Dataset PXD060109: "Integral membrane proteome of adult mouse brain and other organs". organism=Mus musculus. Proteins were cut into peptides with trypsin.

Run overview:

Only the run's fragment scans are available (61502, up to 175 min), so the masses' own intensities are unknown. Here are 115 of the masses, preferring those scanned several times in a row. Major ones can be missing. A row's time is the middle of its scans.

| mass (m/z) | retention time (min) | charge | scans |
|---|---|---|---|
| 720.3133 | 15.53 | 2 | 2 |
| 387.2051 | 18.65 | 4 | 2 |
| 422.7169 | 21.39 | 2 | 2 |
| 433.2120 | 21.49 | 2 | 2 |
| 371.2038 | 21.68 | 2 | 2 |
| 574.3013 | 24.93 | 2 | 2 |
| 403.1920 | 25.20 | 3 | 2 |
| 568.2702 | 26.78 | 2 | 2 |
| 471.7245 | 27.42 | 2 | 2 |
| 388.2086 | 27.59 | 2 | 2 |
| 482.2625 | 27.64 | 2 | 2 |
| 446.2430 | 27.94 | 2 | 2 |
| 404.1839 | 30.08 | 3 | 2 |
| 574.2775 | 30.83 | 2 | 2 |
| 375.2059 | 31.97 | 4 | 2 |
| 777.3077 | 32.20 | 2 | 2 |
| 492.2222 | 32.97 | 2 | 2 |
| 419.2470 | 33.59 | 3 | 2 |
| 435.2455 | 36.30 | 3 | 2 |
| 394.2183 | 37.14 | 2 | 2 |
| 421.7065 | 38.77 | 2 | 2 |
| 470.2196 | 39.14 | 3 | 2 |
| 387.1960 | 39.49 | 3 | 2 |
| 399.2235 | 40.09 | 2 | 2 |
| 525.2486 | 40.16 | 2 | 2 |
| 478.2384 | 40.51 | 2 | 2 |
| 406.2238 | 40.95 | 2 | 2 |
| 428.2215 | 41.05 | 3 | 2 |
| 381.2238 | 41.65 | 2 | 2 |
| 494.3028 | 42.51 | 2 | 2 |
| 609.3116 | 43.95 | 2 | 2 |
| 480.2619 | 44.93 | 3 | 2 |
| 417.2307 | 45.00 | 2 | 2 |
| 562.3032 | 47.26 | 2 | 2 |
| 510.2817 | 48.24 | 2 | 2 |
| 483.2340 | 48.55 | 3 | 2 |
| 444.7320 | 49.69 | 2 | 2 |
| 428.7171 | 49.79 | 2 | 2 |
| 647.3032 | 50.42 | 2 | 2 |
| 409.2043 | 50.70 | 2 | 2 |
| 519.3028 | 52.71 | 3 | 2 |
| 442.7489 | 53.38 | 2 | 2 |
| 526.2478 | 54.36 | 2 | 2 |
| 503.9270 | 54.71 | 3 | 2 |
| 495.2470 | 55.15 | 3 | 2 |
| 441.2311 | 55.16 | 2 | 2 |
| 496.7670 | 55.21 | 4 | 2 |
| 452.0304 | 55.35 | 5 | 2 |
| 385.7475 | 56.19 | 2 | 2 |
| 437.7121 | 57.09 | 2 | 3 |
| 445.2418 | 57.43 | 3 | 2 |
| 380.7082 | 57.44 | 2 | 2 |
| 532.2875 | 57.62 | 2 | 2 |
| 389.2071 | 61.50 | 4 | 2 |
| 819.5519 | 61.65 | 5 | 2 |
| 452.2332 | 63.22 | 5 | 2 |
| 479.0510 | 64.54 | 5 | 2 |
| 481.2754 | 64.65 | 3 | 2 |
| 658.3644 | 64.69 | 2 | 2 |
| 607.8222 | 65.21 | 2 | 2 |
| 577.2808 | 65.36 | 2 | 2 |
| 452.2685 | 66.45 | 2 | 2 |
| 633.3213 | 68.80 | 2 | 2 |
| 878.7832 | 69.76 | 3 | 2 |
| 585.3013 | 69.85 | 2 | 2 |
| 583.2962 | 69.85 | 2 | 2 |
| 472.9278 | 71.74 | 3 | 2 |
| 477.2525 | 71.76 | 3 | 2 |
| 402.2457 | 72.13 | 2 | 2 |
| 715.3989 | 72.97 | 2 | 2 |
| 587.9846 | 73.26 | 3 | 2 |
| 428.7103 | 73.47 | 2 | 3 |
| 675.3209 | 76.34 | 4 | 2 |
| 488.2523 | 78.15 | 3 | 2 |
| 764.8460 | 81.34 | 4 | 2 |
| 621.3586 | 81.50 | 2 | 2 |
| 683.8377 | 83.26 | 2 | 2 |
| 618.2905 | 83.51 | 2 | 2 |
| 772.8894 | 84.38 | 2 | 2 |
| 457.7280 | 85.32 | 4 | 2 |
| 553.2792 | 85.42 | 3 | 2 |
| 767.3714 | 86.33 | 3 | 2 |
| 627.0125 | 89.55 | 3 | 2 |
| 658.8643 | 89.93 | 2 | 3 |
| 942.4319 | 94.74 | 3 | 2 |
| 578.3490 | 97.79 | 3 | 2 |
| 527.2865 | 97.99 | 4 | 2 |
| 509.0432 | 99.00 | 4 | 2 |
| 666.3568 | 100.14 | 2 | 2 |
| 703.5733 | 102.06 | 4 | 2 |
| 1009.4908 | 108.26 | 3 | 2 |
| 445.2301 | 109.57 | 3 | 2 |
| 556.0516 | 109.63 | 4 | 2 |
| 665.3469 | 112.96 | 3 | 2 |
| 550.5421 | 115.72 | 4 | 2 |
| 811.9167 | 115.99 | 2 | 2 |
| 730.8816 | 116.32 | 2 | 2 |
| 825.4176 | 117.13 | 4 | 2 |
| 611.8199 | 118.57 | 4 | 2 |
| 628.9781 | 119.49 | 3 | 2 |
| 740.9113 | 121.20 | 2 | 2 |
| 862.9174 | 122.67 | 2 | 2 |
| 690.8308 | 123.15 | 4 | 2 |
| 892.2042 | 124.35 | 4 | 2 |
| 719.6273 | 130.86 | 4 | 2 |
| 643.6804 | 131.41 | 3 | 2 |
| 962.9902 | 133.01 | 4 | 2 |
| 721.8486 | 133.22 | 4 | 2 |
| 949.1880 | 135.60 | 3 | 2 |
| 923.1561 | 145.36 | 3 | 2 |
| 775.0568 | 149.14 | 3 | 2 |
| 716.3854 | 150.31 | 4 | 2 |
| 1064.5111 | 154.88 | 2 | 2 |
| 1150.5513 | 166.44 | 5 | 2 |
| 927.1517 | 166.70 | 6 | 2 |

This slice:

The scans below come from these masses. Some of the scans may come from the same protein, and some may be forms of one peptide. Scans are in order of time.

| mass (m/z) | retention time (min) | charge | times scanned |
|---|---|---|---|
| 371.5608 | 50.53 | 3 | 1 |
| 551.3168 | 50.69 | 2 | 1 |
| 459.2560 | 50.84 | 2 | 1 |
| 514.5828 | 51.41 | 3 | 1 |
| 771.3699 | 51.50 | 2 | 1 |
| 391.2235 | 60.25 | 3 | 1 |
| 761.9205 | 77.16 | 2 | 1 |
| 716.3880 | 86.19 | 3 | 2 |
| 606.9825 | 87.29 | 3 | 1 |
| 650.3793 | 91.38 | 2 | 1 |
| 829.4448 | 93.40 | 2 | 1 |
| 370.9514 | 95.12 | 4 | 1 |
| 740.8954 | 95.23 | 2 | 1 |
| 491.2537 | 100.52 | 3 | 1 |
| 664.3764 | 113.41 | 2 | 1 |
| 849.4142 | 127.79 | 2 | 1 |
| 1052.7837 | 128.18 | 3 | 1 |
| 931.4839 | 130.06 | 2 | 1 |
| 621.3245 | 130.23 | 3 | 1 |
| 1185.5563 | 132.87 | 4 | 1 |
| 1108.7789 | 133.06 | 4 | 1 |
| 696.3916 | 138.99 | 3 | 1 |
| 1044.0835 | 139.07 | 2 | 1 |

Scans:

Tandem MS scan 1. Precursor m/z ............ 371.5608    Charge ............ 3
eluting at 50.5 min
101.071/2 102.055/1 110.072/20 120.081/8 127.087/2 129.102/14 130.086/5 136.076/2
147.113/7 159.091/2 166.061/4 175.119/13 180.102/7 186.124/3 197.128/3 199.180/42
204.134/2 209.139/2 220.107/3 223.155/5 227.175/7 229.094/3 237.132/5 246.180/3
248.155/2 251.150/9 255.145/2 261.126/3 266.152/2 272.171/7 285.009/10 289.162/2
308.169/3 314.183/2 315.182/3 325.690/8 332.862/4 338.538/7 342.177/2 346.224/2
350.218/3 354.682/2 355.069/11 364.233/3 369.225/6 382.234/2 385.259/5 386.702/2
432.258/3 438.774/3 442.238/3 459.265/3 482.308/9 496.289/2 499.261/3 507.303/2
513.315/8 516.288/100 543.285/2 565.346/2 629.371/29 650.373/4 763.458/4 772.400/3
Top hit: VHLLHQLPR
Confidence: very high, 99%
Source protein: Protein tweety homolog 1 (Ttyh1, Q9D3A9)
Assignments: y1 175.12, y2 272.17, y3 385.26, y4 513.32, y5 650.37, y5²⁺ 325.69, y6 763.46, y6²⁺ 382.23, y7²⁺ 438.77, y8²⁺ 507.30, y8³⁺ 338.54, b2 237.13, b3 350.22, y2-NH3 255.15, y4-NH3 496.29, a2 209.14, imm(Q) 101.07, imm(H) 110.07

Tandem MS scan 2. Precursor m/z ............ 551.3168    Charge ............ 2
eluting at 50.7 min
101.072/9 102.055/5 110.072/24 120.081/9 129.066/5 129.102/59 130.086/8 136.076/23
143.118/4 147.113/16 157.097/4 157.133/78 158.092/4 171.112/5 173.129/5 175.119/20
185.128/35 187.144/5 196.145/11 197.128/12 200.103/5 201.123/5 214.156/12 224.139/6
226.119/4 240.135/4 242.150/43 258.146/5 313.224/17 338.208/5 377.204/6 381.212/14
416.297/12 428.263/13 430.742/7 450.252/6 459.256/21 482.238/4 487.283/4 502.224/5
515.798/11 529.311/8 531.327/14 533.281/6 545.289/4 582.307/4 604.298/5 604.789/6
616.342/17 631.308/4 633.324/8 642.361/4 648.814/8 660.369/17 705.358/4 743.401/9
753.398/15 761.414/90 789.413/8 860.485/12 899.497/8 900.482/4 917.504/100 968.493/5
Top hit: ALGVTEDRLK
Confidence: very high, 99%
Source protein: Mitochondrial proton/calcium exchanger protein (Letm1, Q9Z2I0)
Assignments: y1 147.11, y3 416.30, y4 531.33, y5 660.37, y6 761.41, y6²⁺ 381.21, y7 860.49, y7²⁺ 430.74, y8 917.50, y8²⁺ 459.26, y9²⁺ 515.80, b2 185.13, b3 242.15, y1-H2O 129.10, y1-NH3 130.09, y5-H2O 642.36, y6-H2O 743.40, y8-H2O 899.50, y8-NH3 900.48, y8-H2O²⁺ 450.25, b3-H2O 224.14, a2 157.13, a3 214.16, internal-LG-CO 143.12, internal-GV 157.10, internal-LG 171.11, internal-VT-CO 173.13, internal-VT 201.12, internal-GVT-H2O 240.14, internal-GVT 258.15, internal-TEDR 502.22, imm(E) 102.06
Another precursor seems to contribute: QLLAQESQHSTPVGR, 3+, precursor 550.96. Ions: y1 175.12, y4 428.26, y5 529.31, y6 616.34, y7 753.40, y9 968.49

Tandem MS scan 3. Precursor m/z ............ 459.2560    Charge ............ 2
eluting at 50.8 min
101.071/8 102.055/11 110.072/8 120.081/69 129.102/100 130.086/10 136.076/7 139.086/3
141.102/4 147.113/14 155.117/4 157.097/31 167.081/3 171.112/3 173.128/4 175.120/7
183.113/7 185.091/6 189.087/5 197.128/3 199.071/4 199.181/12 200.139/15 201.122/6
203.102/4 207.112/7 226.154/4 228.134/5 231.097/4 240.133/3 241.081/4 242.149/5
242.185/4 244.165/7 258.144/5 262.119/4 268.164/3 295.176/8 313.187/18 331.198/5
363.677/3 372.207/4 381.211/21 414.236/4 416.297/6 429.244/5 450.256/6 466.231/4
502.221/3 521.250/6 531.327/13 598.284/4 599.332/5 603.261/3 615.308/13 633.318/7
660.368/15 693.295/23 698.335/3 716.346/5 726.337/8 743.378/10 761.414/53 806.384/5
Against scan 2, this peptide measures about 184.12 Da lighter. Recurring here: that scan's y1, y3, y4, y5, y6 and y6²⁺.
Top hit: GVTEDRLK
Confidence: very high, 99%
Source protein: Mitochondrial proton/calcium exchanger protein (Letm1, Q9Z2I0)
Assignments: y1 147.11, y3 416.30, y4 531.33, y5 660.37, y6 761.41, y6²⁺ 381.21, b2 157.10, b3 258.14, y1-NH3 130.09, y2-H2O 242.19, y6-H2O²⁺ 372.21, b2-H2O 139.09, b3-H2O 240.13, a2 129.10, precursor-H2O²⁺ 450.26, internal-VT-CO 173.13, internal-VT-H2O 183.11, internal-VT 201.12, internal-TE-CO 203.10, internal-TE 231.10, internal-TEDR 502.22, imm(E) 102.06

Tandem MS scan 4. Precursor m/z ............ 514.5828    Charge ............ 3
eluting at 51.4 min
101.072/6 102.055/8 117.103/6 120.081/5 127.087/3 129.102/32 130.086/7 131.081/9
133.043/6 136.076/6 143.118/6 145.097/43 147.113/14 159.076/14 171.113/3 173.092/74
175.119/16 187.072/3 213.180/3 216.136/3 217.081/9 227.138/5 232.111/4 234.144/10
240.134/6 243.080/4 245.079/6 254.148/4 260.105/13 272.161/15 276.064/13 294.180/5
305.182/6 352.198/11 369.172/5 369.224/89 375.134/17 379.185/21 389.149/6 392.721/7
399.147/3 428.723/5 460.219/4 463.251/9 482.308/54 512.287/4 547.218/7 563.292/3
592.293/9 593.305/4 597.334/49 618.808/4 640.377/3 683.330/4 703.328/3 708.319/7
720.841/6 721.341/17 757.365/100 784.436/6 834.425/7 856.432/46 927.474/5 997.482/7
Top hit: TGEEKYIEESAASK
Confidence: very high, 99%
Source protein: Mitochondrial proton/calcium exchanger protein (Letm1, Q9Z2I0)
Assignments: y1 147.11, y2 234.14, y3 305.18, y5 463.25, y6 592.29, y7 721.34, y8 834.43, y9 997.48, y10²⁺ 563.29, y13²⁺ 720.84, b2 159.08, b6 708.32, y1-H2O 129.10, y1-NH3 130.09, y2-H2O 216.14, y7-H2O 703.33, y11-H2O²⁺ 618.81, y12-H2O²⁺ 683.33, b4-H2O 399.15, a2 131.08, imm(E) 102.06, imm(Y) 136.08
Another precursor seems to contribute: TAVC[Carbamidomethyl]DIPPR, 2+, precursor 514.76. Ions: b2 173.09, y1 175.12, b3 272.16, y3 369.22, y4 482.31, b5 547.22, y5 597.33, y6 757.37, y7 856.43, y8 927.47

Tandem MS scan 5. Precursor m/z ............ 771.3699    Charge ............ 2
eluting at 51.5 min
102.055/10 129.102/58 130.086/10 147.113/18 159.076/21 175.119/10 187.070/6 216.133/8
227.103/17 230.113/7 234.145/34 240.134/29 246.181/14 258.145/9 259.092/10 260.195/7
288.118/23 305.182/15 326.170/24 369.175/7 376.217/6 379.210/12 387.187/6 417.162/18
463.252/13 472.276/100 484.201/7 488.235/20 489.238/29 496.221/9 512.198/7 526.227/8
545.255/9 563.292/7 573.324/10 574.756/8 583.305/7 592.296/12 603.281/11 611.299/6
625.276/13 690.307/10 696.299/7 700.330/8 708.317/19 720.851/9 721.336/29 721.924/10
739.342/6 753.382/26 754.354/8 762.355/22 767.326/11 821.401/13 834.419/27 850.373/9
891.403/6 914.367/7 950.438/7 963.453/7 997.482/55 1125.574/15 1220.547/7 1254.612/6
The same neutral mass as scan 4, at another charge and at about the same time. Recurring here: that scan's y3, y5, y6, y7, y8, y9, y10²⁺ and y13²⁺.
Top hit: TGEEKYIEESAASK
Confidence: very high, 99%
Source protein: Mitochondrial proton/calcium exchanger protein (Letm1, Q9Z2I0)
Assignments: y1 147.11, y2 234.15, y3 305.18, y4 376.22, y5 463.25, y6 592.30, y7 721.34, y8 834.42, y9 997.48, y10 1125.57, y10²⁺ 563.29, y11 1254.61, y13²⁺ 720.85, b2 159.08, b3 288.12, b4 417.16, b5 545.26, b6 708.32, b7 821.40, b8 950.44, y1-H2O 129.10, y1-NH3 130.09, y2-H2O 216.13, b6-H2O 690.31, b10-H2O²⁺ 574.76, b11-NH3 1220.55, precursor-H2O²⁺ 762.36, internal-GE 187.07, internal-SAA 230.11, internal-EK-H2O 240.13, internal-EK 258.15, internal-EE 259.09, internal-EEK-H2O 369.18, internal-EEK 387.19, imm(E) 102.06

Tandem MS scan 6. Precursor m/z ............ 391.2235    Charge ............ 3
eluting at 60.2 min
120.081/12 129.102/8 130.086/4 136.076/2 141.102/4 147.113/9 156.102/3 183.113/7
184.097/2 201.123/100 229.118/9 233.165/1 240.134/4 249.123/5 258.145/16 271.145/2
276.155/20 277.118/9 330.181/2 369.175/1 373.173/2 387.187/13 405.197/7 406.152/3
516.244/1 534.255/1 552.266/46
Top hit: unassigned

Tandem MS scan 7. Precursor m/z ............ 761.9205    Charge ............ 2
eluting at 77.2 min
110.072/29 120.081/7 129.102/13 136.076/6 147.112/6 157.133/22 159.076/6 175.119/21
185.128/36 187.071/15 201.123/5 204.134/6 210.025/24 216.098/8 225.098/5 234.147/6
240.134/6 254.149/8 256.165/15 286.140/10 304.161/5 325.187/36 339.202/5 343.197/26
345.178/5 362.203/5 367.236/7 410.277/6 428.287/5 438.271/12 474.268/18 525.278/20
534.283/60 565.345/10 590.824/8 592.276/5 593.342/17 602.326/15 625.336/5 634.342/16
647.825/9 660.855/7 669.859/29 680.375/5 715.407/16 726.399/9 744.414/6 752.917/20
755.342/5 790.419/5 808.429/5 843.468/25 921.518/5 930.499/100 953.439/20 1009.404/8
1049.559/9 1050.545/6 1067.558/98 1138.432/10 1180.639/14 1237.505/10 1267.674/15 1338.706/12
Top hit: ALASIHSQLQGLER
Confidence: very high, 99%
Source protein: Protein tweety homolog 1 (Ttyh1, Q9D3A9)
Assignments: y1 175.12, y2 304.16, y4 474.27, y5 602.33, y6 715.41, y7 843.47, y8 930.50, y9 1067.56, y9²⁺ 534.28, y10 1180.64, y10²⁺ 590.82, y11 1267.67, y11²⁺ 634.34, y12 1338.71, y12²⁺ 669.86, y13²⁺ 726.40, b2 185.13, b3 256.17, b4 343.20, b6 593.34, b7 680.38, b8 808.43, b9 921.52, y9-H2O²⁺ 525.28, y11-H2O²⁺ 625.34, y12-H2O²⁺ 660.86, b4-H2O 325.19, b5-H2O 438.27, b8-H2O 790.42, a2 157.13, a6 565.35, precursor-H2O²⁺ 752.92, internal-AS 159.08, internal-SI 201.12, internal-SQ 216.10, internal-HS 225.10, imm(H) 110.07

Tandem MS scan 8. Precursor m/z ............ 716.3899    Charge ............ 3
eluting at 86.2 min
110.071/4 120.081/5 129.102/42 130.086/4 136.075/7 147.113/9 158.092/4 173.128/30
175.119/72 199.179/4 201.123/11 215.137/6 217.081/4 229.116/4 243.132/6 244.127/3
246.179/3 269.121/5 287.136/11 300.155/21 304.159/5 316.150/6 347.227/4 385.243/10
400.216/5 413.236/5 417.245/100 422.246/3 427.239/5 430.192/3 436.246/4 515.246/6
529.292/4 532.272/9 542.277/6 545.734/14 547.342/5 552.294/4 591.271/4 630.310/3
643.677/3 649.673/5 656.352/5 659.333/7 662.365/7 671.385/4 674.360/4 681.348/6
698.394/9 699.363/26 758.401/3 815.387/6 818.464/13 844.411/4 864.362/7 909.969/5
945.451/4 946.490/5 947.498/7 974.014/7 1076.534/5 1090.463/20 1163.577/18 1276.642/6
Top hit: SIKADDKLISEEGVDSLTVK
Confidence: high, 90%
Source protein: Mitochondrial proton/calcium exchanger protein (Letm1, Q9Z2I0)
Assignments: y1 147.11, y2 246.18, y3 347.23, y5 547.34, y6 662.37, y8 818.46, y9 947.50, y10 1076.53, y11 1163.58, y12 1276.64, y17²⁺ 909.97, y18²⁺ 974.01, y18³⁺ 649.67, b2 201.12, b6 630.31, b7 758.40, b8²⁺ 436.25, b16²⁺ 844.41, y1-H2O 129.10, y1-NH3 130.09, b8-H2O²⁺ 427.24, b12-H2O²⁺ 656.35, a2 173.13, internal-DSL 316.15, internal-KADD 430.19

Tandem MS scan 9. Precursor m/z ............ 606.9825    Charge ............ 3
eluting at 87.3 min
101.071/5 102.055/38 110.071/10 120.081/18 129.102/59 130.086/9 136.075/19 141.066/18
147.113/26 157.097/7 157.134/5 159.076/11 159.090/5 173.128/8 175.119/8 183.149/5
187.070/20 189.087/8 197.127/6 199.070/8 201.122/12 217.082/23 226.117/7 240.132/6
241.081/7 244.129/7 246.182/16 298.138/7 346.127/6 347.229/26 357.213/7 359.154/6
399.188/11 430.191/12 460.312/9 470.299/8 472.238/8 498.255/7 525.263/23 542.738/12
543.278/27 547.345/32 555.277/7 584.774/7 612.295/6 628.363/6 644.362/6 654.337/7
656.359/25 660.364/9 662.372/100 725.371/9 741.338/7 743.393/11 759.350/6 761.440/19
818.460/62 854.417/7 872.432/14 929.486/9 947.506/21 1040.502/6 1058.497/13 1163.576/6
Compared with scan 8, the neutral mass is about 328.22 Da lighter. Shared peaks include that scan's y1, y2, y3, y5, y6, y8, y9 and y11.
Top hit: ADDKLISEEGVDSLTVK
Confidence: very high, 99%
Source protein: Mitochondrial proton/calcium exchanger protein (Letm1, Q9Z2I0)
Assignments: y1 147.11, y2 246.18, y3 347.23, y4 460.31, y5 547.35, y6 662.37, y7 761.44, y8 818.46, y9 947.51, y11 1163.58, b2 187.07, b4 430.19, b5 543.28, b6 656.36, b7 743.39, b8 872.43, b10 1058.50, y1-H2O 129.10, y1-NH3 130.09, y6-H2O 644.36, y9-H2O 929.49, b5-H2O 525.26, b8-H2O 854.42, b10-H2O 1040.50, a2 159.08, a6 628.36, internal-GV 157.10, internal-IS-CO 173.13, internal-SE-CO 189.09, internal-SE-H2O 199.07, internal-IS 201.12, internal-SE 217.08, internal-DK 244.13, internal-SEE 346.13, internal-DKL 357.21, internal-DDK 359.15, internal-DKLI 470.30, internal-DDKL 472.24, imm(E) 102.06

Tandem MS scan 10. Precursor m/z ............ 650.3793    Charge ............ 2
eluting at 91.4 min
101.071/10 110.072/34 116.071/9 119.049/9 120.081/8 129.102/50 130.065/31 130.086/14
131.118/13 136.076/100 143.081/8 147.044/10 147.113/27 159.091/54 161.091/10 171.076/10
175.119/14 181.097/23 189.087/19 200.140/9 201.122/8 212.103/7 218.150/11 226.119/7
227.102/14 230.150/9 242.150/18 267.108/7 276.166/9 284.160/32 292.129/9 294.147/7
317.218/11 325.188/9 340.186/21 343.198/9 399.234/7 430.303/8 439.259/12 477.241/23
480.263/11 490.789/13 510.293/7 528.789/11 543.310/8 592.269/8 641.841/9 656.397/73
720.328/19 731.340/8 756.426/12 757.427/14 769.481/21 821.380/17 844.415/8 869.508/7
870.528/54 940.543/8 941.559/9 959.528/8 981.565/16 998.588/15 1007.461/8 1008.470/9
Top hit: STLQTLPEIVAK
Confidence: very high, 99%
Source protein: Mitochondrial proton/calcium exchanger protein (Letm1, Q9Z2I0)
Assignments: y1 147.11, y2 218.15, y3 317.22, y4 430.30, y6 656.40, y7 769.48, y8 870.53, y9 998.59, b2 189.09, y1-H2O 129.10, y1-NH3 130.09, y2-H2O 200.14, y2-NH3 201.12, y9-NH3 981.57, y9-H2O²⁺ 490.79, b2-H2O 171.08, b3-H2O 284.16, a2 161.09, internal-TLQ-H2O 325.19, internal-LPE 340.19, internal-TLQ 343.20, internal-PEIV 439.26, internal-PEIVA 510.29, imm(Q) 101.07

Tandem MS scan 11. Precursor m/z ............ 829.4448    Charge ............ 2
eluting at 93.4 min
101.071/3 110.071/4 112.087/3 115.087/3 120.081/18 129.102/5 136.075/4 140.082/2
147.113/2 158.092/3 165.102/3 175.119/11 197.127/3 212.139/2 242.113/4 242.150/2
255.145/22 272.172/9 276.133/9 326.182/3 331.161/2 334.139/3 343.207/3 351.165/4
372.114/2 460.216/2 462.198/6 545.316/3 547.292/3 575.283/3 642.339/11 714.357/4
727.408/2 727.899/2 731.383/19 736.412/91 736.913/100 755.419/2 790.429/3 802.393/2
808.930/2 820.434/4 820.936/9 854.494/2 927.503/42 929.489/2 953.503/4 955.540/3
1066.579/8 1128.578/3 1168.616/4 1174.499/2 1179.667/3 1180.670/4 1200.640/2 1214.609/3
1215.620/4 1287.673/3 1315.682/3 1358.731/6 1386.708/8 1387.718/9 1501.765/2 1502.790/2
Top hit: ADFQLRPVPSGFAPR
Confidence: very high, 99%
Source protein: Protein tweety homolog 1 (Ttyh1, Q9D3A9)
Assignments: y1 175.12, y2 272.17, y3 343.21, y5 547.29, y13²⁺ 736.41, b3 334.14, b4 462.20, b5 575.28, b6 731.38, b8 927.50, b11 1168.62, b12 1315.68, b13 1386.71, y1-NH3 158.09, y2-NH3 255.15, y3-NH3 326.18, y10-NH3 1066.58, y11-NH3 1179.67, y13-H2O²⁺ 727.41, y13-NH3²⁺ 727.90, b6-NH3 714.36, precursor-H2O²⁺ 820.43, precursor-NH3²⁺ 820.94, internal-PV 197.13, internal-PSG 242.11, internal-QL 242.15, internal-FQ 276.13, internal-PSGFA 460.22, internal-FQLR 545.32, imm(Q) 101.07, imm(R-NH3) 112.09, imm(F) 120.08, y13²⁺+i 736.91, y11-NH3+i 1180.67, b13+i 1387.72

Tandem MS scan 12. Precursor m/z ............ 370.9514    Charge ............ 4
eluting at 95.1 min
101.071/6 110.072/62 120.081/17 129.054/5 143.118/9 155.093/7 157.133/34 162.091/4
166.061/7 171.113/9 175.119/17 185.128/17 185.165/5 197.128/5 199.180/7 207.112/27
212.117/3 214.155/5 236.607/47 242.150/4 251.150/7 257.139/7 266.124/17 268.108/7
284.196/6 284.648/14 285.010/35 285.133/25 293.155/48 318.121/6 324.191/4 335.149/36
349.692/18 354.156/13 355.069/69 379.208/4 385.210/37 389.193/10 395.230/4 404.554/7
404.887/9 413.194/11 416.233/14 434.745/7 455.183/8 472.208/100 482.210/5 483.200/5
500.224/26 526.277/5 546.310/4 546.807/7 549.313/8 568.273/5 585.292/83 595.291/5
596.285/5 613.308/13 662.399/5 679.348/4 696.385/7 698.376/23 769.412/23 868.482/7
Top hit: SFHQLVALLHC[Carbamidomethyl]R
Confidence: very high, 99%
Source protein: Protein tweety homolog 1 (Ttyh1, Q9D3A9)
Assignments: y1 175.12, y2 335.15, y3 472.21, y3²⁺ 236.61, y4 585.29, y5 698.38, y5²⁺ 349.69, y6 769.41, y6²⁺ 385.21, y7 868.48, y7²⁺ 434.75, y10³⁺ 416.23, b4 500.22, b5 613.31, y2-NH3 318.12, y3-NH3 455.18, y9-NH3²⁺ 546.81, b3-H2O 354.16, b4-H2O 482.21, b4-NH3 483.20, b5-NH3 596.29, a2 207.11, internal-VA-CO 143.12, internal-AL-CO 157.13, internal-VA 171.11, internal-AL 185.13, internal-QL-CO 214.16, internal-QL 242.15, internal-LH 251.15, internal-FH-CO 257.14, internal-HQ 266.12, internal-LVA 284.20, internal-FH 285.13, internal-HQL 379.21, internal-FHQ 413.19, internal-FHQL 526.28, imm(Q) 101.07, imm(H) 110.07, imm(F) 120.08

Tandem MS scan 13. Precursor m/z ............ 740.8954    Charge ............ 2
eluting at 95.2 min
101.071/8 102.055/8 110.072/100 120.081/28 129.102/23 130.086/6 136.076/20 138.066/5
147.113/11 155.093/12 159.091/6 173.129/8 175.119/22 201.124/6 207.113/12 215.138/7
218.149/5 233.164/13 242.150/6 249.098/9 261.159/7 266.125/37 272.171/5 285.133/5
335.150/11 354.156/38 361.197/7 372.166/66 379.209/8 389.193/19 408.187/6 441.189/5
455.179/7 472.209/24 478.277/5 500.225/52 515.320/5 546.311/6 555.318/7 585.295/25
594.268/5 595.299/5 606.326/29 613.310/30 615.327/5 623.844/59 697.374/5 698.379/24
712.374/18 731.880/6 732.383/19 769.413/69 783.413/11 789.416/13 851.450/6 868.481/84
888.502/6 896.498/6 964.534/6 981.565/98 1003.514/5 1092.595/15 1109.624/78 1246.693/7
The same neutral mass as scan 12, at another charge and at about the same time. Shared peaks include that scan's b5, y1, y2, y3, y4, y5, y6 and y7.
Top hit: SFHQLVALLHC[Carbamidomethyl]R
Confidence: very high, 99%
Source protein: Protein tweety homolog 1 (Ttyh1, Q9D3A9)
Assignments: y1 175.12, y2 335.15, y3 472.21, y4 585.30, y5 698.38, y6 769.41, y7 868.48, y8 981.57, y9 1109.62, y9²⁺ 555.32, y10 1246.69, y10²⁺ 623.84, y11²⁺ 697.37, b3 372.17, b4 500.23, b5 613.31, b6 712.37, b7 783.41, b8 896.50, y3-NH3 455.18, y7-NH3 851.45, y8-NH3 964.53, y9-NH3 1092.60, y10-NH3²⁺ 615.33, b3-H2O 354.16, b5-H2O 595.30, a2 207.11, precursor-NH3²⁺ 732.38, internal-QL 242.15, internal-HQ 266.13, internal-FH 285.13, internal-HQL 379.21, internal-HQLV 478.28, imm(Q) 101.07, imm(H) 110.07, imm(F) 120.08

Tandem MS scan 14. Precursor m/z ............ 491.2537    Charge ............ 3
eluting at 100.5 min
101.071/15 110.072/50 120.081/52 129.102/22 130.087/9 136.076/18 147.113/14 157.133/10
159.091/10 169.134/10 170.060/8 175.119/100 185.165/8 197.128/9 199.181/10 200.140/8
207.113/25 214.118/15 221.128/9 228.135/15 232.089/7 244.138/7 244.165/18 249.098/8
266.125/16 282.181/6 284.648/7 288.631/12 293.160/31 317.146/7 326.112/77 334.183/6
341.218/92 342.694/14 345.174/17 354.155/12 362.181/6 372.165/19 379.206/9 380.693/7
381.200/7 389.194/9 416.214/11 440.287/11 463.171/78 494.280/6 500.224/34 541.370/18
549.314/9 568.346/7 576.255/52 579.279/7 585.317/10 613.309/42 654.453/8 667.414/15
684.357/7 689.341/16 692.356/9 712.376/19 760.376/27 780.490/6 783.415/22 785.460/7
Against scan 13, this peptide measures about 9.04 Da lighter. Shared peaks include that scan's b3, b4, b5, b6, b7 and y1. Moved by the same mass: scan 13's y2 to 326.11, y3 to 463.17, y4 to 576.26, y5 to 689.34, y6 to 760.38.
Top hit: SFHQLVALLHC[Trioxidation]R
Confidence: high, 90%
Source protein: Protein tweety homolog 1 (Ttyh1, Q9D3A9)
Assignments: y1 175.12, y2 326.11, y3 463.17, y3²⁺ 232.09, y4 576.26, y4²⁺ 288.63, y5 689.34, y5²⁺ 345.17, y6 760.38, y6²⁺ 380.69, b3 372.17, b4 500.22, b5 613.31, b6 712.38, b7 783.42, b3-H2O 354.16, a2 207.11, a5 585.32, internal-HQ 266.13, internal-QLV 341.22, internal-HQL 379.21, imm(Q) 101.07, imm(H) 110.07, imm(F) 120.08

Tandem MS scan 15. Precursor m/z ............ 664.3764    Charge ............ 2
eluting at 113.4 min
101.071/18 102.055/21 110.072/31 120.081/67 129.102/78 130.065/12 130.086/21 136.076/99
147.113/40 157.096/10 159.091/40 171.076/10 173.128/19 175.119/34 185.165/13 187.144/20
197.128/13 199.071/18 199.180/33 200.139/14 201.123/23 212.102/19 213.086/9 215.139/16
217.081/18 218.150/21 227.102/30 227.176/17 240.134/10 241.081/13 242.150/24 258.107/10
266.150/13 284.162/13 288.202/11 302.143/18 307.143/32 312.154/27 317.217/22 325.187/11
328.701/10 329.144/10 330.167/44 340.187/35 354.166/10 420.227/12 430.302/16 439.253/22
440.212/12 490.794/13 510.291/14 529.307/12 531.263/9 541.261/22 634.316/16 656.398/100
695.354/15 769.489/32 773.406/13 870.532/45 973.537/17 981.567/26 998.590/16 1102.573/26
Against scan 10, this peptide measures about 27.99 Da heavier. The peaks in common include scan 10's y1, y2, y3, y4, y6, y7, y8 and y9. Moved by the same mass: that scan's b2 to 217.08.
Top hit: [Formyl]-STLQTLPEIVAK
Confidence: moderate, 75%
Competing matches: S[Formyl]TLQTLPEIVAK, very low, 10%; ST[Formyl]LQTLPEIVAK, very low, 5%
The site of the modification is ambiguous.
Source protein: Mitochondrial proton/calcium exchanger protein (Letm1, Q9Z2I0)
Assignments, assuming the first: y1 147.11, y2 218.15, y3 317.22, y4 430.30, y6 656.40, y6²⁺ 328.70, y7 769.49, y8 870.53, y9 998.59, b2 217.08, b3 330.17, y1-H2O 129.10, y1-NH3 130.09, y2-H2O 200.14, y2-NH3 201.12, y9-NH3 981.57, y9-H2O²⁺ 490.79, b2-H2O 199.07, b3-H2O 312.15, b4-H2O 440.21, b5-H2O 541.26, internal-LPE 340.19, internal-PEIV 439.25, internal-PEIVA 510.29, imm(Q) 101.07, imm(E) 102.06

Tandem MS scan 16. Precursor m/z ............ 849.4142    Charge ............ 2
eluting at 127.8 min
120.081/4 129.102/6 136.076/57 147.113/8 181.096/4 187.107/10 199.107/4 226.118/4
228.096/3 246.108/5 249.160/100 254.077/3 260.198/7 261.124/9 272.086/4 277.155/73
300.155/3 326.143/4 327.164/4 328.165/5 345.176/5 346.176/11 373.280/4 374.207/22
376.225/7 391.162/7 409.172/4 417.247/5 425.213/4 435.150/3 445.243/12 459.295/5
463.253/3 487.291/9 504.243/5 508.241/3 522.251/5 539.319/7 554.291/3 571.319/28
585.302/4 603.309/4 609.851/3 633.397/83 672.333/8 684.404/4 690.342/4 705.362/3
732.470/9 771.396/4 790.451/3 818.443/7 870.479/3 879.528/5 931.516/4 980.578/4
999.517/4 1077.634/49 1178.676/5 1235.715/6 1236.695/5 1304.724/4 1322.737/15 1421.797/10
Top hit: unknown

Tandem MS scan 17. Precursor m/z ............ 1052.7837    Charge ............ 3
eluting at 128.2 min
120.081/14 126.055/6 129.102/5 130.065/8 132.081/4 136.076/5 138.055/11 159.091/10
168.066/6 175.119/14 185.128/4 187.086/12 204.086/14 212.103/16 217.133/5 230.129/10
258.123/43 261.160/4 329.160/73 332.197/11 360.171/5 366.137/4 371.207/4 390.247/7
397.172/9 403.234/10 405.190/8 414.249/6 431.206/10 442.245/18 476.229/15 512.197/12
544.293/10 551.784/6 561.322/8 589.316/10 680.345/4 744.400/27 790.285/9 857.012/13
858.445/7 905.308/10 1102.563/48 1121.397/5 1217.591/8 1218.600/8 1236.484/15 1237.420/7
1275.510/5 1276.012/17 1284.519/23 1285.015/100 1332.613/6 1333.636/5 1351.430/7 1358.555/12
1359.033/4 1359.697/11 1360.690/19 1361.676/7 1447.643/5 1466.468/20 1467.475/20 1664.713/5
Top hit: AWALFPPSDDYDDTDDDDPFNPQESKR
Confidence: high, 90%
Source protein: Protein tweety homolog 1 (Ttyh1, Q9D3A9)
Assignments: y1 175.12, y3 390.25, y6 744.40, y7 858.45, y9 1102.56, y9²⁺ 551.78, y10 1217.59, y11 1332.61, y12 1447.64, y22²⁺ 1284.52, b2 258.12, b3 329.16, b4 442.25, b5 589.32, y22-H2O²⁺ 1275.51, y22-NH3²⁺ 1276.01, a2 230.13, a4 414.25, a5 561.32, internal-AL 185.13, internal-NP 212.10, internal-LF 261.16, internal-ALF 332.20, internal-WAL 371.21, internal-PPSD 397.17, internal-PPSDD 512.20, imm(F) 120.08, imm(Y) 136.08, imm(W) 159.09, y10+i 1218.60

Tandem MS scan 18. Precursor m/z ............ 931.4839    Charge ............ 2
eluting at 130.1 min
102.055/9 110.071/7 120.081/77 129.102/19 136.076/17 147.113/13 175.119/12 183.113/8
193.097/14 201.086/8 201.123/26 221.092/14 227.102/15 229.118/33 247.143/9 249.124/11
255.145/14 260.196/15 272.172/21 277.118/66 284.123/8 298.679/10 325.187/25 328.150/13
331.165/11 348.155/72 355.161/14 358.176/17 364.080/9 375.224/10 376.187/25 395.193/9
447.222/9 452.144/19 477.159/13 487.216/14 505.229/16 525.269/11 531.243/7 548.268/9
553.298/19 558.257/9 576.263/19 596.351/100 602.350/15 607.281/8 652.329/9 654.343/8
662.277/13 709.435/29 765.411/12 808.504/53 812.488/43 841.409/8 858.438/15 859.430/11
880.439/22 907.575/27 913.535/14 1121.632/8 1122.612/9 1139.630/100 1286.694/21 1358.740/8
Top hit: EVFEAFPETPINIDIK
Confidence: very high, 99%
Source protein: Lysophospholipase D GDPD1 (Gdpd1, Q9CRY7)
Assignments: y1 147.11, y2 260.20, y3 375.22, y5 602.35, y7 812.49, y8 913.54, y10 1139.63, y11 1286.69, b2 229.12, b3 376.19, b4 505.23, b5 576.26, y1-H2O 129.10, y10-NH3 1122.61, b3-H2O 358.18, b4-H2O 487.22, b5-H2O 558.26, a1 102.06, a2 201.12, a5 548.27, internal-PIN 325.19, internal-PET 328.15, internal-FEA 348.16, internal-VFEA 447.22, internal-PINID 553.30, internal-PETPIN 652.33, imm(F) 120.08

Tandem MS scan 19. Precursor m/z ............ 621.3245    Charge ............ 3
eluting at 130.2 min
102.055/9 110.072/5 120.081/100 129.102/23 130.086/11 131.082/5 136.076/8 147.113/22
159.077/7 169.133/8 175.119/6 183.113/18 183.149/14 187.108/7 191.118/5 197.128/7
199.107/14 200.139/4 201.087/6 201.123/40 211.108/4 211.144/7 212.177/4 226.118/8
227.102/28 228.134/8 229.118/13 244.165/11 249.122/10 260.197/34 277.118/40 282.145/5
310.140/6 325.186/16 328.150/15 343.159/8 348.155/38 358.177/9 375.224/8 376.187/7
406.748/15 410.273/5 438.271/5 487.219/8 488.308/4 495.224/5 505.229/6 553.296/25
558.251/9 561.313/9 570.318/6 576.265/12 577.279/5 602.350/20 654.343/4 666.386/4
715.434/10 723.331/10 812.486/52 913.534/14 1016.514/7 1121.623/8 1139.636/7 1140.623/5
Same neutral mass as scan 18, in a different charge state and at about the same time. Recurring here: scan 18's b5, y1, y2, y3, y5, y7, y8 and y10.
Top hit: EVFEAFPETPINIDIK
Confidence: very high, 99%
Source protein: Lysophospholipase D GDPD1 (Gdpd1, Q9CRY7)
Assignments: y1 147.11, y2 260.20, y3 375.22, y4 488.31, y5 602.35, y6 715.43, y7 812.49, y7²⁺ 406.75, y8 913.53, y10 1139.64, y10²⁺ 570.32, b2 229.12, b3 376.19, b4 505.23, b5 576.27, b6 723.33, y1-H2O 129.10, y1-NH3 130.09, y10-H2O 1121.62, y10-H2O²⁺ 561.31, b2-H2O 211.11, b3-H2O 358.18, b4-H2O 487.22, b5-H2O 558.25, a1 102.06, a2 201.12, internal-PI-CO 183.15, internal-TP 199.11, internal-IN-CO 200.14, internal-EA 201.09, internal-PI 211.14, internal-PE 227.10, internal-IN 228.13, internal-FE-CO 249.12, internal-FE 277.12, internal-PET-H2O 310.14, internal-PIN 325.19, internal-PET 328.15, internal-NID 343.16, internal-FEA 348.16, internal-PINI 438.27, internal-FEAF 495.22, internal-PINID 553.30, internal-PINIDI 666.39, imm(F) 120.08

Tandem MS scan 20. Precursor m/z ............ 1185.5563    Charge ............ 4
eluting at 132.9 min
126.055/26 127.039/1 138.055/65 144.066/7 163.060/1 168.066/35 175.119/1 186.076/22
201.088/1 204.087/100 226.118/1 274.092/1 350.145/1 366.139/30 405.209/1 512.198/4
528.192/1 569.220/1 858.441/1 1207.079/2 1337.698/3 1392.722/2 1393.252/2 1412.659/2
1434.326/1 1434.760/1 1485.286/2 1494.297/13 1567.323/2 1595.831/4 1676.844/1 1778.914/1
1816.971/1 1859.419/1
Top hit: not identified

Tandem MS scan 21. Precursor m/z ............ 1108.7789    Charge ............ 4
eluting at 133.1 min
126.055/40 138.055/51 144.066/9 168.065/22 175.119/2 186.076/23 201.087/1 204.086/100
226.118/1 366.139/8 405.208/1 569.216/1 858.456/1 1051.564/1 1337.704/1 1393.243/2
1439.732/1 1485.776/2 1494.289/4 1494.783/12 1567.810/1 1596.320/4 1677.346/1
Top hit: no peptide assigned

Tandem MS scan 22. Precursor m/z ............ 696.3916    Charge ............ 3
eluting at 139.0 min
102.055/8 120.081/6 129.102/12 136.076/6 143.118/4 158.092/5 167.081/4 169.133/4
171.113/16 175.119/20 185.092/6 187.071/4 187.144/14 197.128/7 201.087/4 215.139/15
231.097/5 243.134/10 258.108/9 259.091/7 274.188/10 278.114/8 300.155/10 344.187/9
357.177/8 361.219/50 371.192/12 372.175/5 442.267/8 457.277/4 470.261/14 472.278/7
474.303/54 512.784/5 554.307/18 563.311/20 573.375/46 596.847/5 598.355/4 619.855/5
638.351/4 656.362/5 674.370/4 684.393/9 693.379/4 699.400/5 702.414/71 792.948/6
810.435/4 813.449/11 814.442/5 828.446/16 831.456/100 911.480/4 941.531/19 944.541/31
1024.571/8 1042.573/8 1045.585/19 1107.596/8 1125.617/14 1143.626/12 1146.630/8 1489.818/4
Top hit: LGEAVKTELTTLEEVLSVR
Confidence: very high, 99%
Source protein: Protein tweety homolog 1 (Ttyh1, Q9D3A9)
Assignments: y1 175.12, y2 274.19, y3 361.22, y4 474.30, y5 573.38, y6 702.41, y7 831.46, y8 944.54, y9 1045.59, y10 1146.63, y13 1489.82, b2 171.11, b3 300.16, b4 371.19, b5 470.26, b6 598.36, b7 699.40, b8 828.45, b9 941.53, b10 1042.57, b11 1143.63, b13²⁺ 693.38, y1-NH3 158.09, y4-NH3 457.28, y7-H2O 813.45, b8-H2O 810.44, b10-H2O 1024.57, b10-H2O²⁺ 512.78, b11-H2O 1125.62, b11-H2O²⁺ 563.31, b12-H2O²⁺ 619.86, a2 143.12, a5 442.27, internal-GE 187.07, internal-LT-CO 187.14, internal-LT-H2O 197.13, internal-EA 201.09, internal-LT 215.14, internal-TE 231.10, internal-EL 243.13, internal-GEA 258.11, internal-EE 259.09, internal-GEAV 357.18, internal-LEE 372.18, internal-KTEL 472.28, imm(E) 102.06

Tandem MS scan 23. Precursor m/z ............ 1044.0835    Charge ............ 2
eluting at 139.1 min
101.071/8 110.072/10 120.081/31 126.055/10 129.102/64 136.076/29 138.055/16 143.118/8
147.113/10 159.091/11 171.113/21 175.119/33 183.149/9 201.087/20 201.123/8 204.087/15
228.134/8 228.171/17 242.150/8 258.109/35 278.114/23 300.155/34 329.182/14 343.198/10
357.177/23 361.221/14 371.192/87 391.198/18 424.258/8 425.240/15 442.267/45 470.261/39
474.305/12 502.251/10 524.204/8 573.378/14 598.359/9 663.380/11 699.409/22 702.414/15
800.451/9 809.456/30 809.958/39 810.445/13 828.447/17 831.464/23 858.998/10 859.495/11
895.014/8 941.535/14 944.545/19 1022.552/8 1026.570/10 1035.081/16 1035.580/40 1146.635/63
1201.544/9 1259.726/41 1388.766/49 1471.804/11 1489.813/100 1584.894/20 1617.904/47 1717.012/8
Same neutral mass as scan 22, at another charge and at about the same time. The peaks in common include scan 22's y3, y4, y5, y6, y7, y8, y10 and y13.
Top hit: LGEAVKTELTTLEEVLSVR
Confidence: very high, 99%
Source protein: Protein tweety homolog 1 (Ttyh1, Q9D3A9)
Assignments: y1 175.12, y3 361.22, y4 474.31, y5 573.38, y6 702.41, y7 831.46, y8 944.55, y10 1146.64, y11 1259.73, y12 1388.77, y13 1489.81, y14 1617.90, y14²⁺ 809.46, y15²⁺ 859.00, b2 171.11, b3 300.16, b4 371.19, b5 470.26, b6 598.36, b7 699.41, b8 828.45, b9 941.54, y13-H2O 1471.80, y14-H2O²⁺ 800.45, b8-H2O 810.45, a2 143.12, a4 343.20, a5 442.27, precursor-H2O²⁺ 1035.08, precursor-NH3²⁺ 1035.58, internal-EA 201.09, internal-LS 201.12, internal-VK 228.17, internal-GEA 258.11, internal-GEAV 357.18, y14²⁺+i 809.96, y15²⁺+i 859.50

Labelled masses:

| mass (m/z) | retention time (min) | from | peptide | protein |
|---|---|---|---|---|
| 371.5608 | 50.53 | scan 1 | VHLLHQLPR | Ttyh1 |
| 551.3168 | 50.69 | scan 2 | ALGVTEDRLK | Letm1 |
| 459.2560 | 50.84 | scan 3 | GVTEDRLK | Letm1 |
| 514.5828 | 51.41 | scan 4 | TGEEKYIEESAASK | Letm1 |
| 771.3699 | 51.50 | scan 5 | TGEEKYIEESAASK | Letm1 |
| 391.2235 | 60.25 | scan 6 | unlabelled | - |
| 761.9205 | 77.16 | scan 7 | ALASIHSQLQGLER | Ttyh1 |
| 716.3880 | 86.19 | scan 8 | SIKADDKLISEEGVDSLTVK | Letm1 |
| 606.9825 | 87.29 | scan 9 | ADDKLISEEGVDSLTVK | Letm1 |
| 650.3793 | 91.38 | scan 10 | STLQTLPEIVAK | Letm1 |
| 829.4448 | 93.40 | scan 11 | ADFQLRPVPSGFAPR | Ttyh1 |
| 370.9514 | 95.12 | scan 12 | SFHQLVALLHC[Carbamidomethyl]R | Ttyh1 |
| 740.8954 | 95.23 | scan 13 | SFHQLVALLHC[Carbamidomethyl]R | Ttyh1 |
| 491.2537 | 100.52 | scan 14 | SFHQLVALLHC[Trioxidation]R | Ttyh1 |
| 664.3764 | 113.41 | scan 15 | [Formyl]-STLQTLPEIVAK (site uncertain) | Letm1 |
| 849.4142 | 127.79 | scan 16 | unlabelled | - |
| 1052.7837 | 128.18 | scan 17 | AWALFPPSDDYDDTDDDDPFNPQESKR | Ttyh1 |
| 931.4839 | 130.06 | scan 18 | EVFEAFPETPINIDIK | Gdpd1 |
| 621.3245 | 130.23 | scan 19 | EVFEAFPETPINIDIK | Gdpd1 |
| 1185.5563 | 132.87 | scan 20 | unlabelled | - |
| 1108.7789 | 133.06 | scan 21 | unlabelled | - |
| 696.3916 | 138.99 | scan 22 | LGEAVKTELTTLEEVLSVR | Ttyh1 |
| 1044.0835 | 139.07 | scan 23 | LGEAVKTELTTLEEVLSVR | Ttyh1 |

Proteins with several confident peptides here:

- Scans 1, 7, 11, 12, 13, 14, 17, 22 and 23: 6 peptides of Protein tweety homolog 1 (Ttyh1, Q9D3A9). These scans cover residues 13-36, 147-165, 321-334, 360-371 and 416-442 of its 450 residues.
- Scans 2, 3, 4, 5, 8, 9, 10 and 15: 6 peptides of Mitochondrial proton/calcium exchanger protein (Letm1, Q9Z2I0). These scans cover residues 353-372, 385-394, 434-445 and 592-605 of its 738 residues.